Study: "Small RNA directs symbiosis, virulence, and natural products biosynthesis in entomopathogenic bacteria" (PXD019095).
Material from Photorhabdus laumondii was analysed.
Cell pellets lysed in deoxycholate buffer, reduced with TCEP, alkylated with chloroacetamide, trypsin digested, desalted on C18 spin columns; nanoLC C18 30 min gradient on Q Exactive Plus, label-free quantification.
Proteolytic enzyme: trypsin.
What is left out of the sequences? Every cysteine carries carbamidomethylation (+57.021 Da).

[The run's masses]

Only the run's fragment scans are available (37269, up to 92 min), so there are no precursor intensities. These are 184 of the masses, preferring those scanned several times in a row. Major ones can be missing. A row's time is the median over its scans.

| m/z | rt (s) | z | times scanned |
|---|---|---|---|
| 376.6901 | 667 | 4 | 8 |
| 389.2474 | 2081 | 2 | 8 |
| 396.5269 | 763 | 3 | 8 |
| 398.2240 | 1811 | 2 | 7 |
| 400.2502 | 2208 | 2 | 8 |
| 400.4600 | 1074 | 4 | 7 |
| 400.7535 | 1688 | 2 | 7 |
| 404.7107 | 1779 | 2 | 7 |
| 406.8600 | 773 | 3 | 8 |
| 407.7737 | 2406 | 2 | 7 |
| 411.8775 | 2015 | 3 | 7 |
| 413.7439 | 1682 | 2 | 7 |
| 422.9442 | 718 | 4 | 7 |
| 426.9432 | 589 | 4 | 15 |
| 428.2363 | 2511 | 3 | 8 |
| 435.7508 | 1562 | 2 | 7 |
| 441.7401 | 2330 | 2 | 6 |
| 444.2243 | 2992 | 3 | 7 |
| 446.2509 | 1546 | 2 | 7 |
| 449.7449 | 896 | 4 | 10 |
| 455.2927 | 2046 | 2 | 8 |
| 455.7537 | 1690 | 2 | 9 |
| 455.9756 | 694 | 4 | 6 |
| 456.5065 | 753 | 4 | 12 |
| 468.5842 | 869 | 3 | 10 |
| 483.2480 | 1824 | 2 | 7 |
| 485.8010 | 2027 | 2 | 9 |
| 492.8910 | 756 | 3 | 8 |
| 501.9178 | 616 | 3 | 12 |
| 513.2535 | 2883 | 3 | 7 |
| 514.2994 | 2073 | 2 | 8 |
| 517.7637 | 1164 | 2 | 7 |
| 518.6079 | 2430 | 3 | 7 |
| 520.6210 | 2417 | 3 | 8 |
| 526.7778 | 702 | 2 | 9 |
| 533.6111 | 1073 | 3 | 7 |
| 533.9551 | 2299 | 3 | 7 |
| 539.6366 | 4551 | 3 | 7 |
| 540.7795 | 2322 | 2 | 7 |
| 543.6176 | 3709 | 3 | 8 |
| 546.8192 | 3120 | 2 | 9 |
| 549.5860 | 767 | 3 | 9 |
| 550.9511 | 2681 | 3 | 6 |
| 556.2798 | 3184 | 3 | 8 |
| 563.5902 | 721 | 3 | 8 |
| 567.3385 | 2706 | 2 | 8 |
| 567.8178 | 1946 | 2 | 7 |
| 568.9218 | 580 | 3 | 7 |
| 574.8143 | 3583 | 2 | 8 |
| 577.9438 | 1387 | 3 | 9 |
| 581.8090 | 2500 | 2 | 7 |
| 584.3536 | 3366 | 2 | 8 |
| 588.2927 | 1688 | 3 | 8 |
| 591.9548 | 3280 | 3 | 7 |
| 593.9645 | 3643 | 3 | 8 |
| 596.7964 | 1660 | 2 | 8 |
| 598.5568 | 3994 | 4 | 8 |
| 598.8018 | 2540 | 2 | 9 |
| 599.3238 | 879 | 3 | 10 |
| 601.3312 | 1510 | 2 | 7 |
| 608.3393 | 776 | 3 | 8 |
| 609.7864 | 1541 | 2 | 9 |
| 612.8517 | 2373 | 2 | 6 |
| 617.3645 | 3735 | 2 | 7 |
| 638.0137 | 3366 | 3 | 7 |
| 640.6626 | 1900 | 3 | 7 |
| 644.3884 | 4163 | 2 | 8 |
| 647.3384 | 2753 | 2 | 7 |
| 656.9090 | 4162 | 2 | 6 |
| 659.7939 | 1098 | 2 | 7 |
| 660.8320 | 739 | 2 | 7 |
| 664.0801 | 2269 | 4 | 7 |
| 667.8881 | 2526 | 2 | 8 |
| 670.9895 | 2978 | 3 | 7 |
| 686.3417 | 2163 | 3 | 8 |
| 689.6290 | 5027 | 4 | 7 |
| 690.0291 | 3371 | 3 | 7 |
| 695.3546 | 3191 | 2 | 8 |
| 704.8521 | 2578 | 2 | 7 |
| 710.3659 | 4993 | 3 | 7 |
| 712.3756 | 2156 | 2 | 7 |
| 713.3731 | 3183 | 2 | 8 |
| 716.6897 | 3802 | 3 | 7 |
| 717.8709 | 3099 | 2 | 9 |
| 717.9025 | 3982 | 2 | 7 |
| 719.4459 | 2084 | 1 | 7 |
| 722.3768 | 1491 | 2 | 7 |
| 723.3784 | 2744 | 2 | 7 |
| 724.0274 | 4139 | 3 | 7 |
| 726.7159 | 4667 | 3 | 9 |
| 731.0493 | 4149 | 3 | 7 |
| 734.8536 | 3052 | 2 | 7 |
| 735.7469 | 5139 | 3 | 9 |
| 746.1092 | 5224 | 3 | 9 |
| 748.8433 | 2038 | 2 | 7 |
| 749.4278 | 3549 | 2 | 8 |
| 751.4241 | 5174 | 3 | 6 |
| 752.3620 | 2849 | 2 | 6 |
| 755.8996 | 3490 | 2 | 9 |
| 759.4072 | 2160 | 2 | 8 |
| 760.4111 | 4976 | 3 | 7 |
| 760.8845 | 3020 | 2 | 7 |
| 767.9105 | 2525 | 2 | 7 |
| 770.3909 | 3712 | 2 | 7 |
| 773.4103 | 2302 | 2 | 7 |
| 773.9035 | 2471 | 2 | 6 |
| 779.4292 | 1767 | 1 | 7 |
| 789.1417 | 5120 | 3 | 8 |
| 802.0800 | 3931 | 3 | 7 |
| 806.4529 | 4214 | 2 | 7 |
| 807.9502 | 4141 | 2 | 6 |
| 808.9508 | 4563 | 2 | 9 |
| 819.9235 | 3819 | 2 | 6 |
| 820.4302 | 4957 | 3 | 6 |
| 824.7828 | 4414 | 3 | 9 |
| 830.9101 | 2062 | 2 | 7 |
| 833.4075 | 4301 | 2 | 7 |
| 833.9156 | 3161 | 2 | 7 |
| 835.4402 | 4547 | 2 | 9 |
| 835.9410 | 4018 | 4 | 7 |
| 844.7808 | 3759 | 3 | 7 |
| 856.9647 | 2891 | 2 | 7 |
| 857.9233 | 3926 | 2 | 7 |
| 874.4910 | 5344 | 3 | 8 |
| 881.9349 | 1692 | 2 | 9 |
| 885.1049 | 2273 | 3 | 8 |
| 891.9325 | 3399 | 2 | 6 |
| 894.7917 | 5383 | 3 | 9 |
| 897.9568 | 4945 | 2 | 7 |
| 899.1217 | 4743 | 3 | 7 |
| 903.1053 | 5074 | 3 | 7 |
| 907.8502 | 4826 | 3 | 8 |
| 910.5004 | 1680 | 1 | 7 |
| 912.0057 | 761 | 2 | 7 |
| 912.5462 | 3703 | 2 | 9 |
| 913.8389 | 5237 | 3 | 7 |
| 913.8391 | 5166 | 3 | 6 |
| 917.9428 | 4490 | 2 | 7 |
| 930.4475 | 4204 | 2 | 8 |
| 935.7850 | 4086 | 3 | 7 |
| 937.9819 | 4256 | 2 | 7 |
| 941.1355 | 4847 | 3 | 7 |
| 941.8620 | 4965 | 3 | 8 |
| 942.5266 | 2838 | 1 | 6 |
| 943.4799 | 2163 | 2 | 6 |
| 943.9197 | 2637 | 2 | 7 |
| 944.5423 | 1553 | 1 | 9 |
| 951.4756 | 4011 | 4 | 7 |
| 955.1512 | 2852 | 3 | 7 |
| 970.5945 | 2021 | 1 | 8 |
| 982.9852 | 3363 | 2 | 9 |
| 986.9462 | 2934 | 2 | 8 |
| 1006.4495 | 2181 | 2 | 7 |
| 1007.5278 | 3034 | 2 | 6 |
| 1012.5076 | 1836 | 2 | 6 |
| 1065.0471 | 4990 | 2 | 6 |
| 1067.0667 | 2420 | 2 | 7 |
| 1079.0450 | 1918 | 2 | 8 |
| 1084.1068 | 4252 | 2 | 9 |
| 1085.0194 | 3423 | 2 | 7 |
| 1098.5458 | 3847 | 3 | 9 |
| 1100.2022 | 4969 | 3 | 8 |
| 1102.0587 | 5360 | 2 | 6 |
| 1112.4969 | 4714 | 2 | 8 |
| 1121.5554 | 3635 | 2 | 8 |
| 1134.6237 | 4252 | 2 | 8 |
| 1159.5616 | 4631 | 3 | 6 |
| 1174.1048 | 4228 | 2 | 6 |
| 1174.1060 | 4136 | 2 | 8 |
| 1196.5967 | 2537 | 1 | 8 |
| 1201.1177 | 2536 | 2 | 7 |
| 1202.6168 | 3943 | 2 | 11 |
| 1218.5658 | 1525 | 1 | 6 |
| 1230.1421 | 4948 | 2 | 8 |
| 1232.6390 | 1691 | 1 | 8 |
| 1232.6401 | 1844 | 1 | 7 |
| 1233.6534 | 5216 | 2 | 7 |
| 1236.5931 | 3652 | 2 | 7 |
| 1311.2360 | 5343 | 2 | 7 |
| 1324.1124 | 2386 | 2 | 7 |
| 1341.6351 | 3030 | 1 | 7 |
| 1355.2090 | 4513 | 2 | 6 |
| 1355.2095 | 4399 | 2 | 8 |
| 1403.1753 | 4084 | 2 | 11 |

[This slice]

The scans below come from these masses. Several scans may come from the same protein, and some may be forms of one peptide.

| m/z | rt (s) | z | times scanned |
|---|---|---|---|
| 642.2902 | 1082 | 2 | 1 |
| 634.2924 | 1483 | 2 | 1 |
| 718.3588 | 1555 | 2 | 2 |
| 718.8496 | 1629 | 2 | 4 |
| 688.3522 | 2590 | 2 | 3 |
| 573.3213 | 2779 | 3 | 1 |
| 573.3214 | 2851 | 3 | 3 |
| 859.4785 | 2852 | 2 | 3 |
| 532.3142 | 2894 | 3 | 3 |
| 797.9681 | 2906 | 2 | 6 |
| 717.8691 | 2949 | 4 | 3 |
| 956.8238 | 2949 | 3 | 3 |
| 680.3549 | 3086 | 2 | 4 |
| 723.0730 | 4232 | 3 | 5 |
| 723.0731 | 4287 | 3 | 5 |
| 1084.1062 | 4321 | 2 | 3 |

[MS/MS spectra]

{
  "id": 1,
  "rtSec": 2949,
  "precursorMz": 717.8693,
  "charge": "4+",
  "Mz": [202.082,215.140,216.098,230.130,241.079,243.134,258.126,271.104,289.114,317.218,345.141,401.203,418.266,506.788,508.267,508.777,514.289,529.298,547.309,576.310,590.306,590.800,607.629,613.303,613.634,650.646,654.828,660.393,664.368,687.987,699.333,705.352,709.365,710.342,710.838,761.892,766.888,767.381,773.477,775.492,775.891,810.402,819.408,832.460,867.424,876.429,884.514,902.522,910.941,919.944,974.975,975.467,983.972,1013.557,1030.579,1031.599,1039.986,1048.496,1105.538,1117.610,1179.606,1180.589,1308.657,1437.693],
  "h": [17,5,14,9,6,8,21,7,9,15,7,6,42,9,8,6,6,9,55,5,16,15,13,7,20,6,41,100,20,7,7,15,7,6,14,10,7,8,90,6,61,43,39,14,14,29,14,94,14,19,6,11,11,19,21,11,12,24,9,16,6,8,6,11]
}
Peak assignments:
y3 +GIK: 317.218
y4 +T: 418.266
y5 +E: 547.309
y6 +L: 660.393
y7 +L: 773.477
y8 +E: 902.522
y9 +Q: 1030.579
y10 +S: 1117.610
b2 +WA: 258.126
b4 +IH: 508.267
b5 +R: 664.368
b7 +PA: 832.460
b9^2 +PS: 508.777
b10 +Y: 1179.606
b10^2: 590.306
b11 +E: 1308.657
b11^2: 654.828
b12 +E: 1437.693
b13^2 +L: 775.891
b14^2 +S: 819.408
b15^2 +N: 876.429
b16^2 +S: 919.944
b16^3: 613.634
b17^2 +Q: 983.972
b18^2 +E: 1048.496
b18^3: 699.333
y5-H2O: 529.298
y8-H2O: 884.514
y9-NH3: 1013.557
y9-H2O^2: 506.788
b12-H2O^2: 710.342
b12-NH3^2: 710.838
b13-H2O^2: 766.888
b13-NH3^2: 767.381
b14-H2O^2: 810.402
b15-H2O^2: 867.424
b16-H2O^2: 910.941
b17-H2O^2: 974.975
b17-NH3^2: 975.467
b18-NH3^2: 1039.986
a2: 230.130
int(SN): 202.082
int(EL-CO): 215.140
int(SQ): 216.098
int(EL): 243.134
int(SNS-H2O): 271.104
int(SNS): 289.114
int(SQE): 345.141
int(LETG): 401.203
b10^2 iso1: 590.800
y9 iso1: 1031.599
Ranking:
* WAIHRPAPSYEELSNSQELLETGIK (99%)

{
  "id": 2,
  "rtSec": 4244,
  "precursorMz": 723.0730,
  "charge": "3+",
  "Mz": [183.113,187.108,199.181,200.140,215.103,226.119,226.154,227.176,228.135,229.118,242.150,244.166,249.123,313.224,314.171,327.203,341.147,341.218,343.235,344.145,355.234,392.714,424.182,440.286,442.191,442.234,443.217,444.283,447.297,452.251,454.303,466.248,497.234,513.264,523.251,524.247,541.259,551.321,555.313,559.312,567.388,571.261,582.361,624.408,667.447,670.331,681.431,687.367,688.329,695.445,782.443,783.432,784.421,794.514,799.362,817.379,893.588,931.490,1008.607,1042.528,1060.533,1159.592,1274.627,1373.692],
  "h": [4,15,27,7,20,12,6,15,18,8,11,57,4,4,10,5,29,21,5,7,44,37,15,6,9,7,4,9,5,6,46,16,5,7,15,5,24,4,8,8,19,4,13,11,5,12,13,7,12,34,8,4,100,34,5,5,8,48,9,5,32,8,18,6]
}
Peak assignments:
y2 +PK: 244.166
y3 +V: 343.235
y4 +T: 444.283
y5 +D: 559.312
y6 +Q: 687.367
y7 +P: 784.421
y7^2: 392.714
y8 +F: 931.490
y8^2: 466.248
y9 +E: 1060.533
y10 +V: 1159.592
y11 +D: 1274.627
y12 +V: 1373.692
b2 +II: 227.176
b3 +Q: 355.234
b4 +V: 454.303
b5 +I: 567.388
b6 +G: 624.408
b7 +A: 695.445
b8 +V: 794.514
b9 +V: 893.588
b10 +D: 1008.607
y2-H2O: 226.154
y9-H2O: 1042.528
a2: 199.181
a7: 667.447
int(VD-CO): 187.108
int(QV-CO): 200.140
int(VD): 215.103
int(PQ): 226.119
int(QV): 228.135
int(VE): 229.118
int(IQ): 242.150
int(VVD): 314.171
int(GAVV): 327.203
int(PQD): 341.147
int(IQV): 341.218
int(DVE): 344.145
int(PQDT): 442.191
int(VDVE): 443.217
int(PQDTV): 541.259
Ranking:
* IIQVIGAVVDVEFPQDTVPK (99%)

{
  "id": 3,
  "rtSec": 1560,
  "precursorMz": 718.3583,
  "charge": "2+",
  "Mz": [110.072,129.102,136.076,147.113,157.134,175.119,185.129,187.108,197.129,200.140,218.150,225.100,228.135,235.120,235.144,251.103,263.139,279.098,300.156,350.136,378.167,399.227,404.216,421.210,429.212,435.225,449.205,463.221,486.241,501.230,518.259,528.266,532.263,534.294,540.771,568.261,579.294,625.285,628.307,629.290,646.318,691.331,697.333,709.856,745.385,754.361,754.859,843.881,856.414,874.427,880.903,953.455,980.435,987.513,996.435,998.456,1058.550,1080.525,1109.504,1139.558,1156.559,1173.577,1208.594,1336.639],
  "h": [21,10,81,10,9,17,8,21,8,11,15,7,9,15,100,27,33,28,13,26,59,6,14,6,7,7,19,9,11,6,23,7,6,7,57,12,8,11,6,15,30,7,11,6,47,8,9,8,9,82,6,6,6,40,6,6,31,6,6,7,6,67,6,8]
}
Peak assignments:
y1 +K: 147.113
y2 +A: 218.150
y4 +GE: 404.216
y5 +N: 518.259
y6 +Q: 646.318
y7 +V: 745.385
y8 +E: 874.427
y9 +L: 987.513
y10 +A: 1058.550
y11 +D: 1173.577
y12 +Y: 1336.639
b2 +VY: 263.139
b3 +D: 378.167
b4 +A: 449.205
b6 +LE: 691.331
y1-H2O: 129.102
y2-H2O: 200.140
y5-NH3: 501.230
y6-H2O: 628.307
y6-NH3: 629.290
y8-H2O: 856.414
y11-NH3: 1156.559
a2: 235.144
a4: 421.210
int(AL-CO): 157.134
int(AL): 185.129
int(VQ): 228.135
int(YD-CO): 251.103
int(YD): 279.098
int(DAL): 300.156
int(YDA): 350.136
int(YDAL): 463.221
Y immonium: 136.076
Ranking:
* VYDALEVQNGEAK (99%)

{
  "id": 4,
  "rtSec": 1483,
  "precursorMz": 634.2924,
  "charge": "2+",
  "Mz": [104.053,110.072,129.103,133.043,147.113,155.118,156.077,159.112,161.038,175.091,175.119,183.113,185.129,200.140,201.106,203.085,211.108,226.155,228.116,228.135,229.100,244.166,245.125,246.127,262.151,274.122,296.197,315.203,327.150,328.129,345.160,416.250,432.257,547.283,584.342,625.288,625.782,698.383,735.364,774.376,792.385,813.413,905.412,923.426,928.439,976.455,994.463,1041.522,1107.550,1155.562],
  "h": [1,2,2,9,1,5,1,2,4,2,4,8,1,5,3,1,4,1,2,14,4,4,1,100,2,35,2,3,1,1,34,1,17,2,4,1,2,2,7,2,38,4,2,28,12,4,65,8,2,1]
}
Peak assignments:
y1 +R: 175.119
y2 +S: 262.151
y4 +GL: 432.257
y5 +D: 547.283
y7 +TS: 735.364
y8 +G: 792.385
y9 +M: 923.426
y10 +A: 994.463
y11 +I: 1107.550
b2 +CI: 274.122
b3 +A: 345.160
y2-NH3: 245.125
y8-H2O: 774.376
y9-H2O: 905.412
y10-H2O: 976.455
b3-H2O: 327.150
a1: 133.043
a2: 246.127
precursor-H2O^2: 625.288
precursor-NH3^2: 625.782
int(AM-CO): 175.091
int(IA): 185.129
int(AM): 203.085
M immonium: 104.053
Ranking:
* CIAMGTSDGLSR (99%)
Likely interfering peptide: LNIDDNPATAPK [z=2] - y1 147.113, b2 228.135, y2 244.166, y3 315.203, y4 416.250, y6 584.342, y7 698.383, y8 813.413, y9 928.439, y10 1041.522, y11 1155.562

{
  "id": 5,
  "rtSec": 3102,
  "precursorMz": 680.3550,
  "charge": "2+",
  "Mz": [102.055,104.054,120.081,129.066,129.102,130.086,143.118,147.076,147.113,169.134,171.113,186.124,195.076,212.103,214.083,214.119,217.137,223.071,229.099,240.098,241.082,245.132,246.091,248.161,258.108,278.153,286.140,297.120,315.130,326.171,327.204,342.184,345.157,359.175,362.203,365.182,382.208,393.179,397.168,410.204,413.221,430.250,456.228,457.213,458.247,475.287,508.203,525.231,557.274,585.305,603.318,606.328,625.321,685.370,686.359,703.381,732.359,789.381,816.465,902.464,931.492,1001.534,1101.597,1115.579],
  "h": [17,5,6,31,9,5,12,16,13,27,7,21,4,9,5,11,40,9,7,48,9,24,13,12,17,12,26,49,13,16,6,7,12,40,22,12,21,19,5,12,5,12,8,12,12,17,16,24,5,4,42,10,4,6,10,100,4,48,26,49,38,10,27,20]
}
Peak assignments:
y1 +K: 147.113
y2 +M: 278.153
y3 +D: 393.179
y5 +PI: 603.318
y6 +E: 732.359
y7 +G: 789.381
y8 +L: 902.464
y9 +V: 1001.534
y10 +N: 1115.579
b2 +IM: 245.132
b3 +N: 359.175
b4 +V: 458.247
y1-H2O: 129.102
y1-NH3: 130.086
y5-H2O: 585.305
a2: 217.137
a4: 430.250
int(PID): 326.171
int(NVL): 327.204
int(MNV): 345.157
int(PIDM): 457.213
E immonium: 102.055
M immonium: 104.054
Ranking:
* IMNVLGEPIDMK (99%)
Likely interfering peptide: EQGLDLPMLNTK [z=2] - y2 248.161, b2 258.108, b3 315.130, y3 362.203, y4 475.287, y5 606.328, y6 703.381, y7 816.465, y8 931.492, y10 1101.597

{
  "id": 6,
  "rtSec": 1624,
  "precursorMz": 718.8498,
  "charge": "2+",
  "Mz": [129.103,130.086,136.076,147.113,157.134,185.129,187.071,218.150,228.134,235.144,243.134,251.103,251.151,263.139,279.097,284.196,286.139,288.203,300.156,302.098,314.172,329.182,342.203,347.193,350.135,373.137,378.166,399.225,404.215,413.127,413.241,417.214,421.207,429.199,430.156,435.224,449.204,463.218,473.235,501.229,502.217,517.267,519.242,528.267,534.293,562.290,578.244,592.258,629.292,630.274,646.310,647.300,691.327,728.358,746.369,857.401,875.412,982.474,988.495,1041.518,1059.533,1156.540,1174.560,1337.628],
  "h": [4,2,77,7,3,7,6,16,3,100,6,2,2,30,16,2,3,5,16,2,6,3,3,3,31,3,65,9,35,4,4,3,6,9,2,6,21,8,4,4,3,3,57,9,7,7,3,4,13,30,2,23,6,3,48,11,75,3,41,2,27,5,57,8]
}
Compared with scan 3, this peptide measures about 0.98 Da heavier. Shared peaks include scan 3's b2, b3, b4, b6, y1, y2 and y4. Moved by the same mass: that scan's y5 to 519.242, y6 to 647.300, y7 to 746.369, y8 to 875.412, y9 to 988.495.
Peak assignments:
y1 +K: 147.113
y2 +A: 218.150
y3 +E: 347.193
y4 +G: 404.215
y5 +N[Deamidated]: 519.242
y6 +Q: 647.300
y7 +V: 746.369
y8 +E: 875.412
y9 +L: 988.495
y10 +A: 1059.533
y11 +D: 1174.560
y12 +Y: 1337.628
b2 +VY: 263.139
b3 +D: 378.166
b4 +A: 449.204
b5 +L: 562.290
b6 +E: 691.327
y1-H2O: 129.103
y1-NH3: 130.086
y3-H2O: 329.182
y5-H2O: 501.229
y5-NH3: 502.217
y6-H2O: 629.292
y6-NH3: 630.274
y7-H2O: 728.358
y8-H2O: 857.401
y10-H2O: 1041.518
y11-H2O: 1156.540
a2: 235.144
a4: 421.207
a5: 534.293
int(AL-CO): 157.134
int(AL): 185.129
int(DA): 187.071
int(VQ): 228.134
int(LE): 243.134
int(YD-CO): 251.103
int(YD): 279.097
int(DAL): 300.156
int(N[Deamidated]GE): 302.098
int(ALE): 314.172
int(LEV): 342.203
int(YDA): 350.135
int(N[Deamidated]GEA): 373.137
int(ALEV): 413.241
int(DALE): 429.199
int(QN[Deamidated]GE): 430.156
int(YDAL): 463.218
Y immonium: 136.076
Ranking:
* VYDALEVQN[Deamidated]GEAK (99%)

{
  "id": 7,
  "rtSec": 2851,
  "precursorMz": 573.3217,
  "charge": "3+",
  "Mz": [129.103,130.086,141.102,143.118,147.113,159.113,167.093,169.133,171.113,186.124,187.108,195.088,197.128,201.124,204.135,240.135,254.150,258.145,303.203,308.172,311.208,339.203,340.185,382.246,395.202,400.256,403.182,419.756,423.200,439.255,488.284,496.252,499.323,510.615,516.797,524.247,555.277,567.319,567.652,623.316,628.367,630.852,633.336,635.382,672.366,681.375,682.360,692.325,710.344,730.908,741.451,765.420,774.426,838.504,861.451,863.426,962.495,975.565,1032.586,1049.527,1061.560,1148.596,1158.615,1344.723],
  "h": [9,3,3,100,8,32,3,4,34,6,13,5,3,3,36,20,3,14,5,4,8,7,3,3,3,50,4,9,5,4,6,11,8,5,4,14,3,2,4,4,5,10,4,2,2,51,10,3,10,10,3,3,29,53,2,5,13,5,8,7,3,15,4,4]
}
Peak assignments:
y1 +K: 147.113
y2 +G: 204.135
y3 +V: 303.203
y4 +P: 400.256
y5 +V: 499.323
y6 +E: 628.367
y7 +I: 741.451
y8 +P: 838.504
y8^2: 419.756
y9 +H: 975.565
y9^2: 488.284
y10 +G: 1032.586
y10^2: 516.797
y12^2 +DL: 630.852
y13^2 +T: 681.375
y14^2 +V: 730.908
y15^2 +S: 774.426
b2 +GL: 171.113
b3 +S: 258.145
y1-H2O: 129.103
y1-NH3: 130.086
y2-H2O: 186.124
y2-NH3: 187.108
y4-H2O: 382.246
y13-NH3: 1344.723
y13-H2O^2: 672.366
y15-H2O^2: 765.420
b3-H2O: 240.135
b4-H2O: 339.203
b6-H2O: 555.277
a2: 143.118
precursor-H2O^3: 567.319
precursor-NH3^3: 567.652
int(GH-CO): 167.093
int(VP-CO): 169.133
int(GH): 195.088
int(VP): 197.128
int(LS): 201.124
int(PVG): 254.150
int(LGH): 308.172
int(PIE): 340.185
int(SVTD): 403.182
int(DLGH): 423.200
int(PIEV): 439.255
int(PIEVPV): 635.382
Ranking:
* GLSVTDLGHPIEVPVGK (99%)

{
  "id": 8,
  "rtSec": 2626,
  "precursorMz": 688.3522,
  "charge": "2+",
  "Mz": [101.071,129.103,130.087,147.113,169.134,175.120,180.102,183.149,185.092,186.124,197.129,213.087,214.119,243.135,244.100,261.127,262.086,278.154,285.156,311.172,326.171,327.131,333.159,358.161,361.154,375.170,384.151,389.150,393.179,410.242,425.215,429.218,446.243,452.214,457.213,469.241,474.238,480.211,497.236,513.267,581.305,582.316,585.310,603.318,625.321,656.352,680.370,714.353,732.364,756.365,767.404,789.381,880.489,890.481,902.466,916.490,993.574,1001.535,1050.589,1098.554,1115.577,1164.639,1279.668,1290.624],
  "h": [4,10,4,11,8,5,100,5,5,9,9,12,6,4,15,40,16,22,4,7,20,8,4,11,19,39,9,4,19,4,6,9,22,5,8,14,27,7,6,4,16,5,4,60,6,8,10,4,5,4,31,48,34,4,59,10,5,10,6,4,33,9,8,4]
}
Relative to scan 5, the neutral mass is about 15.99 Da heavier. Shared peaks include scan 5's y2, y3, y5, y6, y7, y8, y9 and y10. Shifted by that mass: that scan's b2 to 261.127, b3 to 375.170, b4 to 474.238.
Peak assignments:
y1 +K: 147.113
y2 +M: 278.154
y3 +D: 393.179
y5 +PI: 603.318
y6 +E: 732.364
y7 +G: 789.381
y8 +L: 902.466
y9 +V: 1001.535
y10 +N: 1115.577
b2 +IM[Oxidation]: 261.127
b3 +N: 375.170
b4 +V: 474.238
b10: 1098.554
y1-H2O: 129.103
y1-NH3: 130.087
y5-H2O: 585.310
y6-H2O: 714.353
b2-CH4SO: 197.129
b3-CH4SO: 311.172
b4-CH4SO: 410.242
b4-NH3: 457.213
b7-NH3: 756.365
a4: 446.243
precursor-CH4SO^2: 656.352
int(NV-CO): 186.124
int(NV): 214.119
int(M[Oxidation]N): 262.086
int(PID): 326.171
int(M[Oxidation]NV): 361.154
Ranking:
* IM[Oxidation]NVLGEPIDMK (99%)

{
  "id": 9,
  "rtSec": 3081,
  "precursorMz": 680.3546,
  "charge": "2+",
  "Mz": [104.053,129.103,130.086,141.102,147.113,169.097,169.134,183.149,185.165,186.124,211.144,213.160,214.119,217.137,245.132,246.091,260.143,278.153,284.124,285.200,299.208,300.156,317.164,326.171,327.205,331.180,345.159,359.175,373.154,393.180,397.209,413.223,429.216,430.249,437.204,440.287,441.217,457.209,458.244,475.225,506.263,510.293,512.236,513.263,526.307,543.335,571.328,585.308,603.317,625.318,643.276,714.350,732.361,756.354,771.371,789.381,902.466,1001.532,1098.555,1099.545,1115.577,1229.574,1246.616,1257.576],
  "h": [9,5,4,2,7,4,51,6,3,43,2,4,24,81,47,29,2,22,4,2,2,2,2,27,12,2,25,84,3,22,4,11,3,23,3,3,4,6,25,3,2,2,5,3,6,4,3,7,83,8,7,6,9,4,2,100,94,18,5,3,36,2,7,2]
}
Same precursor as scan 5 and at about the same time. Shared peaks include scan 5's y2, y3, y5, y6, y7, y8, y9 and y10.
Peak assignments:
y1 +K: 147.113
y2 +M: 278.153
y3 +D: 393.180
y4 +I: 506.263
y5 +P: 603.317
y6 +E: 732.361
y7 +G: 789.381
y8 +L: 902.466
y9 +V: 1001.532
y10 +N: 1115.577
y11 +M: 1246.616
b2 +IM: 245.132
b3 +N: 359.175
b4 +V: 458.244
b5 +L: 571.328
y1-H2O: 129.103
y1-NH3: 130.086
y2-H2O: 260.143
y5-H2O: 585.308
y6-H2O: 714.350
y7-H2O: 771.371
y10-NH3: 1098.555
b4-NH3: 441.217
a2: 217.137
a3: 331.180
a4: 430.249
a5: 543.335
int(PI-CO): 183.149
int(VL-CO): 185.165
int(NV-CO): 186.124
int(PI): 211.144
int(VL): 213.160
int(NV): 214.119
int(MN): 246.091
int(GEP): 284.124
int(LGE): 300.156
int(PID): 326.171
int(NVL): 327.205
int(MNV): 345.159
int(LGEP): 397.209
int(PIDM): 457.209
M immonium: 104.053
y10-NH3 iso1: 1099.545
Ranking:
* IMNVLGEPIDMK (99%)

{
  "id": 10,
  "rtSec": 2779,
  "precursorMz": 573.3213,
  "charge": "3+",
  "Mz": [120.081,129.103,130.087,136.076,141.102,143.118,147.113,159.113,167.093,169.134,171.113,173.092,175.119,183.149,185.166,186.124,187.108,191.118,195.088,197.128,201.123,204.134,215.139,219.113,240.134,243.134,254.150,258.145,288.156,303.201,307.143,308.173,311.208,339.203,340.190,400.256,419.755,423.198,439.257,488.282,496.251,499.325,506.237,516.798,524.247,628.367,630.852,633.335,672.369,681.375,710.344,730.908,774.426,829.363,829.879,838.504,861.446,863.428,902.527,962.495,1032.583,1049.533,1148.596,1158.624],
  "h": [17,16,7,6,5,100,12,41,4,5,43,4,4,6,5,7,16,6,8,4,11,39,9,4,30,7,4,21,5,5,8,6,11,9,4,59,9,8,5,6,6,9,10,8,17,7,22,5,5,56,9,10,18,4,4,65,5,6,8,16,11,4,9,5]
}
Same precursor as scan 7. Recurring here: scan 7's y8^2, y9^2, y10, y10^2, y12^2, y13^2, y14^2 and y15^2.
Peak assignments:
y1 +K: 147.113
y2 +G: 204.134
y3 +V: 303.201
y4 +P: 400.256
y5 +V: 499.325
y6 +E: 628.367
y8 +PI: 838.504
y8^2: 419.755
y9^2 +H: 488.282
y10 +G: 1032.583
y10^2: 516.798
y12^2 +DL: 630.852
y13^2 +T: 681.375
y14^2 +V: 730.908
y15^2 +S: 774.426
b2 +GL: 171.113
b3 +S: 258.145
y1-H2O: 129.103
y1-NH3: 130.087
y2-H2O: 186.124
y2-NH3: 187.108
y13-H2O^2: 672.369
b3-H2O: 240.134
b4-H2O: 339.203
a2: 143.118
int(GH-CO): 167.093
int(VP-CO): 169.134
int(GH): 195.088
int(VP): 197.128
int(LS): 201.123
int(IE-CO): 215.139
int(IE): 243.134
int(PVG): 254.150
int(SVT): 288.156
int(LGH): 308.173
int(PIE): 340.190
int(DLGH): 423.198
int(PIEV): 439.257
Ranking:
* GLSVTDLGHPIEVPVGK (99%)

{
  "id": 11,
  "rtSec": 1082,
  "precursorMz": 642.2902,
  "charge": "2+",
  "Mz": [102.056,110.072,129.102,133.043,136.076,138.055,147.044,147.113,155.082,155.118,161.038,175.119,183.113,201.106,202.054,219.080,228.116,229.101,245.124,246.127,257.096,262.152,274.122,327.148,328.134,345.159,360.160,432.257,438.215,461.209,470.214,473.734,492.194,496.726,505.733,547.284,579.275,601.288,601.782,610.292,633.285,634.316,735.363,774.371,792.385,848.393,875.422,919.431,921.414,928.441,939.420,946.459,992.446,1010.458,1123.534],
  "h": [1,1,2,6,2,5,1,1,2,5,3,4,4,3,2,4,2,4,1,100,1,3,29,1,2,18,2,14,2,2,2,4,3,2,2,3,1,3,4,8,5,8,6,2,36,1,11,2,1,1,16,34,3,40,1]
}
Compared with scan 4, this peptide measures about 16.00 Da heavier. The peaks in common include scan 4's b2, b3, y1, y2, y4, y5, y7 and y8. Shifted by that mass: scan 4's y9 to 939.420, y10 to 1010.458, y11 to 1123.534.
Peak assignments:
y1 +R: 175.119
y2 +S: 262.152
y4 +GL: 432.257
y5 +D: 547.284
y6 +S: 634.316
y7 +T: 735.363
y8 +G: 792.385
y9 +M[Oxidation]: 939.420
y9^2: 470.214
y10 +A: 1010.458
y10^2: 505.733
y11 +I: 1123.534
b2 +CI: 274.122
b3 +A: 345.159
b4 +M[Oxidation]: 492.194
y2-NH3: 245.124
y8-H2O: 774.371
y9-CH4SO: 875.422
y9-H2O: 921.414
y9-CH4SO^2: 438.215
y9-H2O^2: 461.209
y10-CH4SO: 946.459
y10-H2O: 992.446
y10-CH4SO^2: 473.734
y10-H2O^2: 496.726
b3-H2O: 327.148
a1: 133.043
a2: 246.127
precursor-CH4SO^2: 610.292
precursor-H2O^2: 633.285
int(AM[Oxidation]): 219.080
Ranking:
* CIAM[Oxidation]GTSDGLSR (99%)

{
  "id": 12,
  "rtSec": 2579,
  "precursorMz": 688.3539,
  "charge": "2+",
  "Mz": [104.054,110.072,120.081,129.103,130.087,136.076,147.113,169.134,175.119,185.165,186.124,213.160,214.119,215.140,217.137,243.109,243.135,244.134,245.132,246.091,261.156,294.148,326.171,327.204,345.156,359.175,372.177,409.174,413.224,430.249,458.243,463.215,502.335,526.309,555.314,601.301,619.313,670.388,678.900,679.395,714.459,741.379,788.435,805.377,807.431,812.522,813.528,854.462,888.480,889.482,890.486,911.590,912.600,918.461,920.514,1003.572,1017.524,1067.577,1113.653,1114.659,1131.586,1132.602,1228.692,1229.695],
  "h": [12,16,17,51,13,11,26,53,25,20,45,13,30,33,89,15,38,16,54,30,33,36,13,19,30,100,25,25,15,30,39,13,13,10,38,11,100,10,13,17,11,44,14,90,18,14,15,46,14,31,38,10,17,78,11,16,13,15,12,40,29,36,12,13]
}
Relative to scan 5, the neutral mass is about 16.00 Da heavier. The peaks in common include that scan's b2, b3, b4 and y1. Shifted by that mass: scan 5's y2 to 294.148, y3 to 409.174, y5 to 619.313, y7 to 805.377, y8 to 918.461.
Peak assignments:
y1 +K: 147.113
y2 +M[Oxidation]: 294.148
y3 +D: 409.174
y5 +PI: 619.313
y7 +GE: 805.377
y8 +L: 918.461
y9 +V: 1017.524
b2 +IM: 245.132
b3 +N: 359.175
b4 +V: 458.243
y1-H2O: 129.103
y1-NH3: 130.087
y5-CH4SO: 555.314
y5-H2O: 601.301
y7-CH4SO: 741.379
y8-CH4SO: 854.462
y10-CH4SO: 1067.577
a2: 217.137
a4: 430.249
int(VL-CO): 185.165
int(NV-CO): 186.124
int(VL): 213.160
int(NV): 214.119
int(MN): 246.091
int(PID): 326.171
int(NVL): 327.204
int(MNV): 345.156
M immonium: 104.054
Ranking:
* IMNVLGEPIDM[Oxidation]K (99%)

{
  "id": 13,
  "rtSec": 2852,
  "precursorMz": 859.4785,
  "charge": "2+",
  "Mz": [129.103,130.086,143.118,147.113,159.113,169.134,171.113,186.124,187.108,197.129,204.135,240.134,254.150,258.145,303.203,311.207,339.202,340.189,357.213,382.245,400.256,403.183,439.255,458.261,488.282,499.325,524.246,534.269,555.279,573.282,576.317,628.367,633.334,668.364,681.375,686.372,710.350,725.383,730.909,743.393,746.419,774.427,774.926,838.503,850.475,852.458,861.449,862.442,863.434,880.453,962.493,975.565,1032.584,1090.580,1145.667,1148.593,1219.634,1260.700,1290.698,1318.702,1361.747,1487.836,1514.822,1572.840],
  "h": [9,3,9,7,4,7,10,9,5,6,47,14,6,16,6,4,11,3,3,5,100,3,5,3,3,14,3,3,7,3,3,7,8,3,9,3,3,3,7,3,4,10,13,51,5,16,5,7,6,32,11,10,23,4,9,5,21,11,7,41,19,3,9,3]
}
Same neutral mass as scan 10, at another charge. Recurring here: that scan's y5, y6, y8, y9^2, y10, y13^2, y14^2 and y15^2.
Peak assignments:
y1 +K: 147.113
y2 +G: 204.135
y3 +V: 303.203
y4 +P: 400.256
y5 +V: 499.325
y6 +E: 628.367
y8 +PI: 838.503
y9 +H: 975.565
y9^2: 488.282
y10 +G: 1032.584
y11 +L: 1145.667
y12 +D: 1260.700
y13 +T: 1361.747
y13^2: 681.375
y14^2 +V: 730.909
y15^2 +S: 774.427
b2 +GL: 171.113
b3 +S: 258.145
b4 +V: 357.213
b5 +T: 458.261
b7 +DL: 686.372
b8 +G: 743.393
b9 +H: 880.453
b11 +PI: 1090.580
b12 +E: 1219.634
b13 +V: 1318.702
b15 +PV: 1514.822
y1-H2O: 129.103
y1-NH3: 130.086
y2-H2O: 186.124
y2-NH3: 187.108
y4-H2O: 382.245
b3-H2O: 240.134
b4-H2O: 339.202
b6-H2O: 555.279
b7-H2O: 668.364
b8-H2O: 725.383
b9-H2O: 862.442
a2: 143.118
a9: 852.458
a13: 1290.698
precursor-H2O^2: 850.475
int(VP-CO): 169.134
int(VP): 197.129
int(PVG): 254.150
int(PIE): 340.189
int(SVTD): 403.183
int(PIEV): 439.255
y15^2 iso1: 774.926
b9-H2O iso1: 863.434
Ranking:
* GLSVTDLGHPIEVPVGK (99%)

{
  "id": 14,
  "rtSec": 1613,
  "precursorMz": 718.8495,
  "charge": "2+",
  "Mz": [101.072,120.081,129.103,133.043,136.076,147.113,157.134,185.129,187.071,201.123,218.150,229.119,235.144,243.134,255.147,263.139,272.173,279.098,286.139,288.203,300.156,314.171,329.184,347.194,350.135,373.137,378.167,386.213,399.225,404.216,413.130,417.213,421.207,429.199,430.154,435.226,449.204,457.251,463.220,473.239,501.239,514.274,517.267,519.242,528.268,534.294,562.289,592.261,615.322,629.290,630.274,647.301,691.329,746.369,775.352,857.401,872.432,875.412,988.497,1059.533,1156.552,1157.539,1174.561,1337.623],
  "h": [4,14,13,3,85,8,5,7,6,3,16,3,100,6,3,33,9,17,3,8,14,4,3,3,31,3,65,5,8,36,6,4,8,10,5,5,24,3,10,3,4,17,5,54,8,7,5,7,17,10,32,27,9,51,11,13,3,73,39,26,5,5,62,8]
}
Same precursor as scan 6 and at about the same time. The peaks in common include scan 6's y5, y6, y7, y8, y9, y10, y11 and y12.
Peak assignments:
y1 +K: 147.113
y2 +A: 218.150
y3 +E: 347.194
y4 +G: 404.216
y5 +N[Deamidated]: 519.242
y6 +Q: 647.301
y7 +V: 746.369
y8 +E: 875.412
y9 +L: 988.497
y10 +A: 1059.533
y11 +D: 1174.561
y12 +Y: 1337.623
b2 +VY: 263.139
b3 +D: 378.167
b4 +A: 449.204
b5 +L: 562.289
b6 +E: 691.329
y1-H2O: 129.103
y2-NH3: 201.123
y3-H2O: 329.184
y6-H2O: 629.290
y6-NH3: 630.274
y8-H2O: 857.401
y11-H2O: 1156.552
y11-NH3: 1157.539
a2: 235.144
a4: 421.207
a5: 534.294
int(AL-CO): 157.134
int(AL): 185.129
int(DA): 187.071
int(EV): 229.119
int(LE): 243.134
int(YD): 279.098
int(DAL): 300.156
int(ALE): 314.171
int(YDA): 350.135
int(N[Deamidated]GEA): 373.137
int(DALE): 429.199
int(QN[Deamidated]GE): 430.154
int(YDAL): 463.220
Q immonium: 101.072
Y immonium: 136.076
Ranking:
* VYDALEVQN[Deamidated]GEAK (99%)

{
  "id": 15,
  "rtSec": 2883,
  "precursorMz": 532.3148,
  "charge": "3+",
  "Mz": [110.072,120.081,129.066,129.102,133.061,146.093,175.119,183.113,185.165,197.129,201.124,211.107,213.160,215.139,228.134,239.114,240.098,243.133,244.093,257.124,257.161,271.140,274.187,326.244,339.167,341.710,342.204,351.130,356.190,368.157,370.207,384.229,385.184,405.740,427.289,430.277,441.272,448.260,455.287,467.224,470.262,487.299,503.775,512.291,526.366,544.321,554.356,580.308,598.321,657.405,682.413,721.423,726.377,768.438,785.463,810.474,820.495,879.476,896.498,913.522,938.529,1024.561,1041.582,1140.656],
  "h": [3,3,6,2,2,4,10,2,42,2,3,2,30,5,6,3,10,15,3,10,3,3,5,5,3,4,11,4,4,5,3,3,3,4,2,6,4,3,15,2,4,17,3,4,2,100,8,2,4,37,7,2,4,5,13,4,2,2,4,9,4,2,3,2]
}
Peak assignments:
y1 +R: 175.119
y2 +V: 274.187
y4 +GV: 430.277
y5 +G: 487.299
y6 +G: 544.321
y7 +L: 657.405
y8 +Q: 785.463
y9 +Q: 913.522
y10 +Q: 1041.582
y11 +V: 1140.656
b2 +LV: 213.160
b3 +L: 326.244
b4 +E: 455.287
b5 +V: 554.356
b6 +Q: 682.413
b7 +Q: 810.474
b8 +Q: 938.529
y2-NH3: 257.161
y8-NH3: 768.438
y9-NH3: 896.498
y10-NH3: 1024.561
a2: 185.165
a4: 427.289
a5: 526.366
int(LE-CO): 215.139
int(VQ): 228.134
int(LE): 243.133
int(QQ): 257.124
int(GGGV): 271.140
int(VLE): 342.204
int(VQQ): 356.190
int(QQL): 370.207
int(QQQ): 385.184
int(VLEV): 441.272
int(LEVQ): 470.262
Ranking:
* LVLEVQQQLGGGVVR (99%)

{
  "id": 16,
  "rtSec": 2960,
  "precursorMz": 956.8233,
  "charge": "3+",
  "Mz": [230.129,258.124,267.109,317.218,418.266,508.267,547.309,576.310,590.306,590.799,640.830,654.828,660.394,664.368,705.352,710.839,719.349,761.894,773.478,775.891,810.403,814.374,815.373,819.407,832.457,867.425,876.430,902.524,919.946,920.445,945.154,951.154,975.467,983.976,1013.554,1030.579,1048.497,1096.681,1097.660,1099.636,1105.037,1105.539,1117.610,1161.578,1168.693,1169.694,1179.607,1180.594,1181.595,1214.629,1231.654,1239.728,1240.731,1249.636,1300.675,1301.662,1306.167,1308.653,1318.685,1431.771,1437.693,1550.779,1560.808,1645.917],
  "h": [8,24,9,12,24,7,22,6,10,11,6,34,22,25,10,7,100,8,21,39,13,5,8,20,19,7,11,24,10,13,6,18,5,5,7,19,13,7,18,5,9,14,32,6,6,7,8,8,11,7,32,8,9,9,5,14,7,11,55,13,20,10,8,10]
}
The same neutral mass as scan 1, in a different charge state and at about the same time. Shared peaks include scan 1's y3, y4, y5, y6, y7, y8, y9 and y10.
Peak assignments:
y3 +GIK: 317.218
y4 +T: 418.266
y5 +E: 547.309
y6 +L: 660.394
y7 +L: 773.478
y8 +E: 902.524
y9 +Q: 1030.579
y10 +S: 1117.610
y11 +N: 1231.654
y12 +S: 1318.685
y13 +L: 1431.771
y14 +E: 1560.808
y22^2: 1249.636
y23^2 +I: 1306.167
b2 +WA: 258.124
b4 +IH: 508.267
b5 +R: 664.368
b7 +PA: 832.457
b10 +PSY: 1179.607
b10^2: 590.306
b11 +E: 1308.653
b11^2: 654.828
b12 +E: 1437.693
b12^2: 719.349
b13 +L: 1550.779
b13^2: 775.891
b14^2 +S: 819.407
b15^2 +N: 876.430
b16^2 +S: 919.946
b17^2 +Q: 983.976
b18^2 +E: 1048.497
b19^2 +L: 1105.037
b20^2 +L: 1161.578
y9-NH3: 1013.554
y11-NH3: 1214.629
y12-H2O: 1300.675
y12-NH3: 1301.662
b12-NH3^2: 710.839
b14-H2O^2: 810.403
b15-H2O^2: 867.425
b17-NH3^2: 975.467
a2: 230.129
precursor-NH3^3: 951.154
b10^2 iso1: 590.799
b16^2 iso1: 920.445
b19^2 iso1: 1105.539
b10 iso1: 1180.594
b10 iso2: 1181.595
Ranking:
* WAIHRPAPSYEELSNSQELLETGIK (98%)

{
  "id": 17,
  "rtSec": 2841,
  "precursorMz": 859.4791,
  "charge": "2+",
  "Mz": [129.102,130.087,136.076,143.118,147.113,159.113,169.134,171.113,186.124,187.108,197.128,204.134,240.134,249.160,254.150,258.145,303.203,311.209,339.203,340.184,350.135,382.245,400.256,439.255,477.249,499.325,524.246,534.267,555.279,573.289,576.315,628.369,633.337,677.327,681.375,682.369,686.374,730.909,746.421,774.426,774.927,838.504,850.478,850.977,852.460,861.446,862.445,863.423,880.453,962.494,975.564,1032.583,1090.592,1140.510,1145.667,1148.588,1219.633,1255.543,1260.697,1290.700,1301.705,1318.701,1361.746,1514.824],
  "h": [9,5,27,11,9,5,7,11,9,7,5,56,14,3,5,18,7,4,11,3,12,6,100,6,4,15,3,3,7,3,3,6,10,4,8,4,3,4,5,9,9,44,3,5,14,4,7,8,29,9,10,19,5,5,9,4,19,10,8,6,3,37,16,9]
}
The same neutral mass as scan 7, in a different charge state and at about the same time. The peaks in common include that scan's y5, y6, y8, y9, y10, y13^2, y14^2 and y15^2.
Peak assignments:
y1 +K: 147.113
y2 +G: 204.134
y3 +V: 303.203
y4 +P: 400.256
y5 +V: 499.325
y6 +E: 628.369
y8 +PI: 838.504
y9 +H: 975.564
y10 +G: 1032.583
y11 +L: 1145.667
y12 +D: 1260.697
y13 +T: 1361.746
y13^2: 681.375
y14^2 +V: 730.909
y15^2 +S: 774.426
b2 +GL: 171.113
b3 +S: 258.145
b6 +VTD: 573.289
b7 +L: 686.374
b9 +GH: 880.453
b11 +PI: 1090.592
b12 +E: 1219.633
b13 +V: 1318.701
b15 +PV: 1514.824
y1-H2O: 129.102
y1-NH3: 130.087
y2-H2O: 186.124
y2-NH3: 187.108
y4-H2O: 382.245
b3-H2O: 240.134
b4-H2O: 339.203
b6-H2O: 555.279
b9-H2O: 862.445
a2: 143.118
a9: 852.460
a13: 1290.700
precursor-H2O^2: 850.478
int(VP-CO): 169.134
int(VP): 197.128
int(PVG): 254.150
int(PIE): 340.184
int(PIEV): 439.255
int(HPIE): 477.249
y15^2 iso1: 774.927
precursor-H2O^2 iso1: 850.977
Ranking:
* GLSVTDLGHPIEVPVGK (99%)

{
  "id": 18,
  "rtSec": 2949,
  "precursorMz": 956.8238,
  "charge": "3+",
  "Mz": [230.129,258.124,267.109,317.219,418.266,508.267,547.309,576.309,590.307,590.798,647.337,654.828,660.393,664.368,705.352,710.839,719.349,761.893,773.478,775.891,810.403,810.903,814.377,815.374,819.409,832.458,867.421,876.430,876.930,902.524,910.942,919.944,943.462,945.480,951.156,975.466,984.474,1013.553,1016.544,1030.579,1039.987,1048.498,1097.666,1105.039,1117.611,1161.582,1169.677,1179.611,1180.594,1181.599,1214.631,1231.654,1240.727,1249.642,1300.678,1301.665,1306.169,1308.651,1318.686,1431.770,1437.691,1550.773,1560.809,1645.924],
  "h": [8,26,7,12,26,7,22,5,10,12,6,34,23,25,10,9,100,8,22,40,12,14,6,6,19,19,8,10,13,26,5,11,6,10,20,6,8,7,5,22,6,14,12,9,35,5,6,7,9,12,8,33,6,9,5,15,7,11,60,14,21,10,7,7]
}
Same neutral mass as scan 1, at another charge and at about the same time. The peaks in common include scan 1's y3, y4, y5, y6, y7, y8, y9 and y10.
Peak assignments:
y3 +GIK: 317.219
y4 +T: 418.266
y5 +E: 547.309
y6 +L: 660.393
y7 +L: 773.478
y8 +E: 902.524
y9 +Q: 1030.579
y10 +S: 1117.611
y11 +N: 1231.654
y12 +S: 1318.686
y13 +L: 1431.770
y14 +E: 1560.809
y22^2: 1249.642
y23^2 +I: 1306.169
b2 +WA: 258.124
b4 +IH: 508.267
b5 +R: 664.368
b7 +PA: 832.458
b9 +PS: 1016.544
b10 +Y: 1179.611
b10^2: 590.307
b11 +E: 1308.651
b11^2: 654.828
b12 +E: 1437.691
b12^2: 719.349
b13 +L: 1550.773
b13^2: 775.891
b14^2 +S: 819.409
b15^2 +N: 876.430
b16^2 +S: 919.944
b18^2 +QE: 1048.498
b19^2 +L: 1105.039
b20^2 +L: 1161.582
y9-NH3: 1013.553
y11-NH3: 1214.631
y12-H2O: 1300.678
y12-NH3: 1301.665
b5-NH3: 647.337
b12-NH3^2: 710.839
b14-H2O^2: 810.403
b14-NH3^2: 810.903
b15-H2O^2: 867.421
b16-H2O^2: 910.942
b17-NH3^2: 975.466
b18-NH3^2: 1039.987
a2: 230.129
precursor-NH3^3: 951.156
b10^2 iso1: 590.798
b15^2 iso1: 876.930
b10 iso1: 1180.594
b10 iso2: 1181.599
Ranking:
* WAIHRPAPSYEELSNSQELLETGIK (98%)

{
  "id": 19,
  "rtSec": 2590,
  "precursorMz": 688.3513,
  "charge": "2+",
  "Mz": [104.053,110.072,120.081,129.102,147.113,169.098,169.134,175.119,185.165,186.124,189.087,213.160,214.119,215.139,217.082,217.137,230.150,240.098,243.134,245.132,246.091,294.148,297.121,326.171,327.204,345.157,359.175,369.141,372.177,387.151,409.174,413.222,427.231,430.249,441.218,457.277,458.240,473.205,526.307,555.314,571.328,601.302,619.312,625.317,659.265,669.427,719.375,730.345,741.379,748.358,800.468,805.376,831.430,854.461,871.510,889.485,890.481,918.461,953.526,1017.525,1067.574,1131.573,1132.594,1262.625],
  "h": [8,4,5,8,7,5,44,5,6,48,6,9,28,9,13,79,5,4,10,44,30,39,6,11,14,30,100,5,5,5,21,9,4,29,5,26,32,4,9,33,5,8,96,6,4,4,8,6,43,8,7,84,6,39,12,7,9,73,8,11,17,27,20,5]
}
Same precursor as scan 12 and at about the same time. Recurring here: scan 12's b4, y1, y2, y3, y5, y7, y8 and y9.
Peak assignments:
y1 +K: 147.113
y2 +M[Oxidation]: 294.148
y3 +D: 409.174
y5 +PI: 619.312
y6 +E: 748.358
y7 +G: 805.376
y8 +L: 918.461
y9 +V: 1017.525
y10 +N: 1131.573
b2 +IM: 245.132
b3 +N: 359.175
b4 +V: 458.240
b5 +L: 571.328
y1-H2O: 129.102
y2-CH4SO: 230.150
y5-CH4SO: 555.314
y5-H2O: 601.302
y6-H2O: 730.345
y7-CH4SO: 741.379
y8-CH4SO: 854.461
y9-CH4SO: 953.526
y10-CH4SO: 1067.574
b4-NH3: 441.218
a2: 217.137
a4: 430.249
int(VL-CO): 185.165
int(NV-CO): 186.124
int(VL): 213.160
int(NV): 214.119
int(MN): 246.091
int(PID): 326.171
int(NVL): 327.204
int(MNV): 345.157
int(PIDM[Oxidation]): 473.205
M immonium: 104.053
y10 iso1: 1132.594
Ranking:
* IMNVLGEPIDM[Oxidation]K (99%)
Likely interfering peptide: SESTVAMIVPNVK [z=2] - b2 217.082, y4 457.277, y6 669.427, y7 800.468, y8 871.510

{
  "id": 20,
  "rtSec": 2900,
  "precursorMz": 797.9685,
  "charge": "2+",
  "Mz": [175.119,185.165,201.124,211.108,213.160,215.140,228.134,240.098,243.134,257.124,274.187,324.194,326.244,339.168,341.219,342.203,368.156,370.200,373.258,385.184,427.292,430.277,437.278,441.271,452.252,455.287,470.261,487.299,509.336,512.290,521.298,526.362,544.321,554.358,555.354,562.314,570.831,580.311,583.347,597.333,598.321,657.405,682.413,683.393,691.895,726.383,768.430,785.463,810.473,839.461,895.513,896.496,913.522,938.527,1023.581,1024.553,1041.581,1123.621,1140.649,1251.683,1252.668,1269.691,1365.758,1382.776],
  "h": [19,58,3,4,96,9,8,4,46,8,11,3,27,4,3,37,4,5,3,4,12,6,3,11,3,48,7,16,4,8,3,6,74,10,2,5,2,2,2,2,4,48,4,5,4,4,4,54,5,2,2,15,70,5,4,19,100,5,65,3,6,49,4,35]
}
Same neutral mass as scan 15, at another charge and at about the same time. Shared peaks include that scan's y4, y5, y6, y7, y8, y9, y10 and y11.
Peak assignments:
y1 +R: 175.119
y2 +V: 274.187
y3 +V: 373.258
y4 +G: 430.277
y5 +G: 487.299
y6 +G: 544.321
y7 +L: 657.405
y8 +Q: 785.463
y9 +Q: 913.522
y10 +Q: 1041.581
y10^2: 521.298
y11 +V: 1140.649
y11^2: 570.831
y12 +E: 1269.691
y13 +L: 1382.776
y13^2: 691.895
b2 +LV: 213.160
b3 +L: 326.244
b4 +E: 455.287
b5 +V: 554.358
b6 +Q: 682.413
b7 +Q: 810.473
b8 +Q: 938.527
y8-NH3: 768.430
y9-NH3: 896.496
y10-NH3: 1024.553
y11-NH3: 1123.621
y11-NH3^2: 562.314
y12-H2O: 1251.683
y12-NH3: 1252.668
y13-NH3: 1365.758
b4-H2O: 437.278
a2: 185.165
a4: 427.292
a5: 526.362
int(LE-CO): 215.140
int(VQ): 228.134
int(LE): 243.134
int(QQ): 257.124
int(VLE-H2O): 324.194
int(VLE): 342.203
int(QQQ): 385.184
int(VLEV): 441.271
int(LEVQ): 470.261
b5 iso1: 555.354
Ranking:
* LVLEVQQQLGGGVVR (99%)

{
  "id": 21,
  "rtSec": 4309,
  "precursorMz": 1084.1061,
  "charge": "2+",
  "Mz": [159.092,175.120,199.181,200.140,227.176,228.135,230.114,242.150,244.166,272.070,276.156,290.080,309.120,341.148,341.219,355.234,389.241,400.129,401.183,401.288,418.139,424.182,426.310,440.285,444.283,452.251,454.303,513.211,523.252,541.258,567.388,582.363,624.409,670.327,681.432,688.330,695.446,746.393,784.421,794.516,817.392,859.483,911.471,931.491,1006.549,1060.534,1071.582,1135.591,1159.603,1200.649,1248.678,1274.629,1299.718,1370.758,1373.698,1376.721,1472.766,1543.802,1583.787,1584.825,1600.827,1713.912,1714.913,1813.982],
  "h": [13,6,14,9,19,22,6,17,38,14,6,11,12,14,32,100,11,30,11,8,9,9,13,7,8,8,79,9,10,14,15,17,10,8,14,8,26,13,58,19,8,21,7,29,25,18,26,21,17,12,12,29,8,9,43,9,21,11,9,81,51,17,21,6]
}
The same neutral mass as scan 2, at another charge. Recurring here: that scan's y2, y4, y7, y8, y9, y10, y11 and y12.
Peak assignments:
y2 +PK: 244.166
y4 +TV: 444.283
y7 +PQD: 784.421
y8 +F: 931.491
y9 +E: 1060.534
y10 +V: 1159.603
y11 +D: 1274.629
y12 +V: 1373.698
y13 +V: 1472.766
y14 +A: 1543.802
y15 +G: 1600.827
y16 +I: 1713.912
b2 +II: 227.176
b3 +Q: 355.234
b4 +V: 454.303
b5 +I: 567.388
b6 +G: 624.409
b7 +A: 695.446
b8 +V: 794.516
y15-NH3: 1583.787
a2: 199.181
a4: 426.310
int(QV-CO): 200.140
int(QV): 228.135
int(IQ): 242.150
int(PQD): 341.148
int(IQV): 341.219
int(PQDTV): 541.258
y16 iso1: 1714.913
Ranking:
* IIQVIGAVVDVEFPQDTVPK (99%)

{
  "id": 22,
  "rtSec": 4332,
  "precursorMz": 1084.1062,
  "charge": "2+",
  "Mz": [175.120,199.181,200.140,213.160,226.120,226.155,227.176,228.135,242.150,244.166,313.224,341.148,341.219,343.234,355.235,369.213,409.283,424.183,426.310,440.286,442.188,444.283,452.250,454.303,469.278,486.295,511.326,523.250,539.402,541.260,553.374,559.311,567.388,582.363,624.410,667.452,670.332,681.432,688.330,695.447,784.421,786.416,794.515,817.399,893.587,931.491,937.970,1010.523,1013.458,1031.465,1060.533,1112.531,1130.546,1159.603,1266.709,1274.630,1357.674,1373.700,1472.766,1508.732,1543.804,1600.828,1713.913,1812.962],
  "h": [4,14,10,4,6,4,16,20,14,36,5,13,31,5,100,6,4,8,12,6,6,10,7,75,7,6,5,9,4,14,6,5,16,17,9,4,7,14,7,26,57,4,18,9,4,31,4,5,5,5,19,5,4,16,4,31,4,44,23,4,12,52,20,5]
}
Same precursor as scan 21 and at about the same time. Shared peaks include that scan's y9, y10, y11, y12, y13, y14, y15 and y16.
Peak assignments:
y2 +PK: 244.166
y3 +V: 343.234
y4 +T: 444.283
y5 +D: 559.311
y7 +PQ: 784.421
y8 +F: 931.491
y9 +E: 1060.533
y10 +V: 1159.603
y11 +D: 1274.630
y12 +V: 1373.700
y13 +V: 1472.766
y14 +A: 1543.804
y15 +G: 1600.828
y16 +I: 1713.913
b2 +II: 227.176
b3 +Q: 355.235
b4 +V: 454.303
b5 +I: 567.388
b6 +G: 624.410
b7 +A: 695.447
b8 +V: 794.515
b9 +V: 893.587
y2-H2O: 226.155
a2: 199.181
a4: 426.310
a7: 667.452
int(QV-CO): 200.140
int(VI): 213.160
int(PQ): 226.120
int(QV): 228.135
int(IQ): 242.150
int(PQD): 341.148
int(IQV): 341.219
int(PQDT): 442.188
int(PQDTV): 541.260
Ranking:
* IIQVIGAVVDVEFPQDTVPK (99%)

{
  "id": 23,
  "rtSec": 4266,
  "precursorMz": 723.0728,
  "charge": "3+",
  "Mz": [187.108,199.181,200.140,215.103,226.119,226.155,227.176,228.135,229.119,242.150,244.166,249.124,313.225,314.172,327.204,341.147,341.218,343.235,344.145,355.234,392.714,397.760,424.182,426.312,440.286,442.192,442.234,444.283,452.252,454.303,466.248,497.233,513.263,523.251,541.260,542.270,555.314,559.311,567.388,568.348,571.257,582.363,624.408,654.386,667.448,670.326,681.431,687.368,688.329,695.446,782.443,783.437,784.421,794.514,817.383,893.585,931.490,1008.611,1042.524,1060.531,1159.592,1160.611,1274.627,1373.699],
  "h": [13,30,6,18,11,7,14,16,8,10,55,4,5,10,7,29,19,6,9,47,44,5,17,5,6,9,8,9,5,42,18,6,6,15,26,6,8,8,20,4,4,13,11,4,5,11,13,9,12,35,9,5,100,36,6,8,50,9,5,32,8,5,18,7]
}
Same precursor as scan 2 and at about the same time. The peaks in common include that scan's y7, y7^2, y8, y8^2, y9, y10, y11 and y12.
Peak assignments:
y2 +PK: 244.166
y3 +V: 343.235
y4 +T: 444.283
y5 +D: 559.311
y6 +Q: 687.368
y7 +P: 784.421
y7^2: 392.714
y8 +F: 931.490
y8^2: 466.248
y9 +E: 1060.531
y10 +V: 1159.592
y11 +D: 1274.627
y12 +V: 1373.699
b2 +II: 227.176
b3 +Q: 355.234
b4 +V: 454.303
b5 +I: 567.388
b6 +G: 624.408
b7 +A: 695.446
b8 +V: 794.514
b9 +V: 893.585
b10 +D: 1008.611
y2-H2O: 226.155
y9-H2O: 1042.524
a2: 199.181
a4: 426.312
a7: 667.448
int(VD-CO): 187.108
int(QV-CO): 200.140
int(VD): 215.103
int(PQ): 226.119
int(QV): 228.135
int(VE): 229.119
int(IQ): 242.150
int(VVD): 314.172
int(GAVV): 327.204
int(PQD): 341.147
int(IQV): 341.218
int(DVE): 344.145
int(PQDT): 442.192
int(PQDTV): 541.260
int(PQDTV) iso1: 542.270
y10 iso1: 1160.611
Ranking:
* IIQVIGAVVDVEFPQDTVPK (99%)

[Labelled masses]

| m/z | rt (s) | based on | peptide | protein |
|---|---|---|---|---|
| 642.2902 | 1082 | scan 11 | CIAM[Oxidation]GTSDGLSR | atpD |
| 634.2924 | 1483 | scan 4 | CIAMGTSDGLSR | atpD |
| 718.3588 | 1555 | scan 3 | VYDALEVQNGEAK | atpD |
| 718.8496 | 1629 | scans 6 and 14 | VYDALEVQN[Deamidated]GEAK | atpD |
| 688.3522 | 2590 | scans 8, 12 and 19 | IM[Oxidation]NVLGEPIDMK | atpD |
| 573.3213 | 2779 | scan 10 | GLSVTDLGHPIEVPVGK | atpD |
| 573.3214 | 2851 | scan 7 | GLSVTDLGHPIEVPVGK | atpD |
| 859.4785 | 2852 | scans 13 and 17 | GLSVTDLGHPIEVPVGK | atpD |
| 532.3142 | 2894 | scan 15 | LVLEVQQQLGGGVVR | atpD |
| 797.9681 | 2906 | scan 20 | LVLEVQQQLGGGVVR | atpD |
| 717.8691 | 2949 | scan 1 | WAIHRPAPSYEELSNSQELLETGIK | atpD |
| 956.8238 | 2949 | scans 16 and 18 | WAIHRPAPSYEELSNSQELLETGIK | atpD |
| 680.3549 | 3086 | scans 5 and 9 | IMNVLGEPIDMK | atpD |
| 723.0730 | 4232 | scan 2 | IIQVIGAVVDVEFPQDTVPK | atpD |
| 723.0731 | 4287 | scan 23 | IIQVIGAVVDVEFPQDTVPK | atpD |
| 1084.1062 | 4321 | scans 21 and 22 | IIQVIGAVVDVEFPQDTVPK | atpD |

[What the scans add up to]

- Scans 1, 2, 3, 4, 5, 6, 7, 8, 9, 10, 11, 12, 13, 14, 15, 16, 17, 18, 19, 20, 21, 22 and 23: 7 peptides of ATP synthase subunit beta (atpD, Q7NA94). These scans cover residues 6-82, 88-99 and 108-132 of its 460 residues.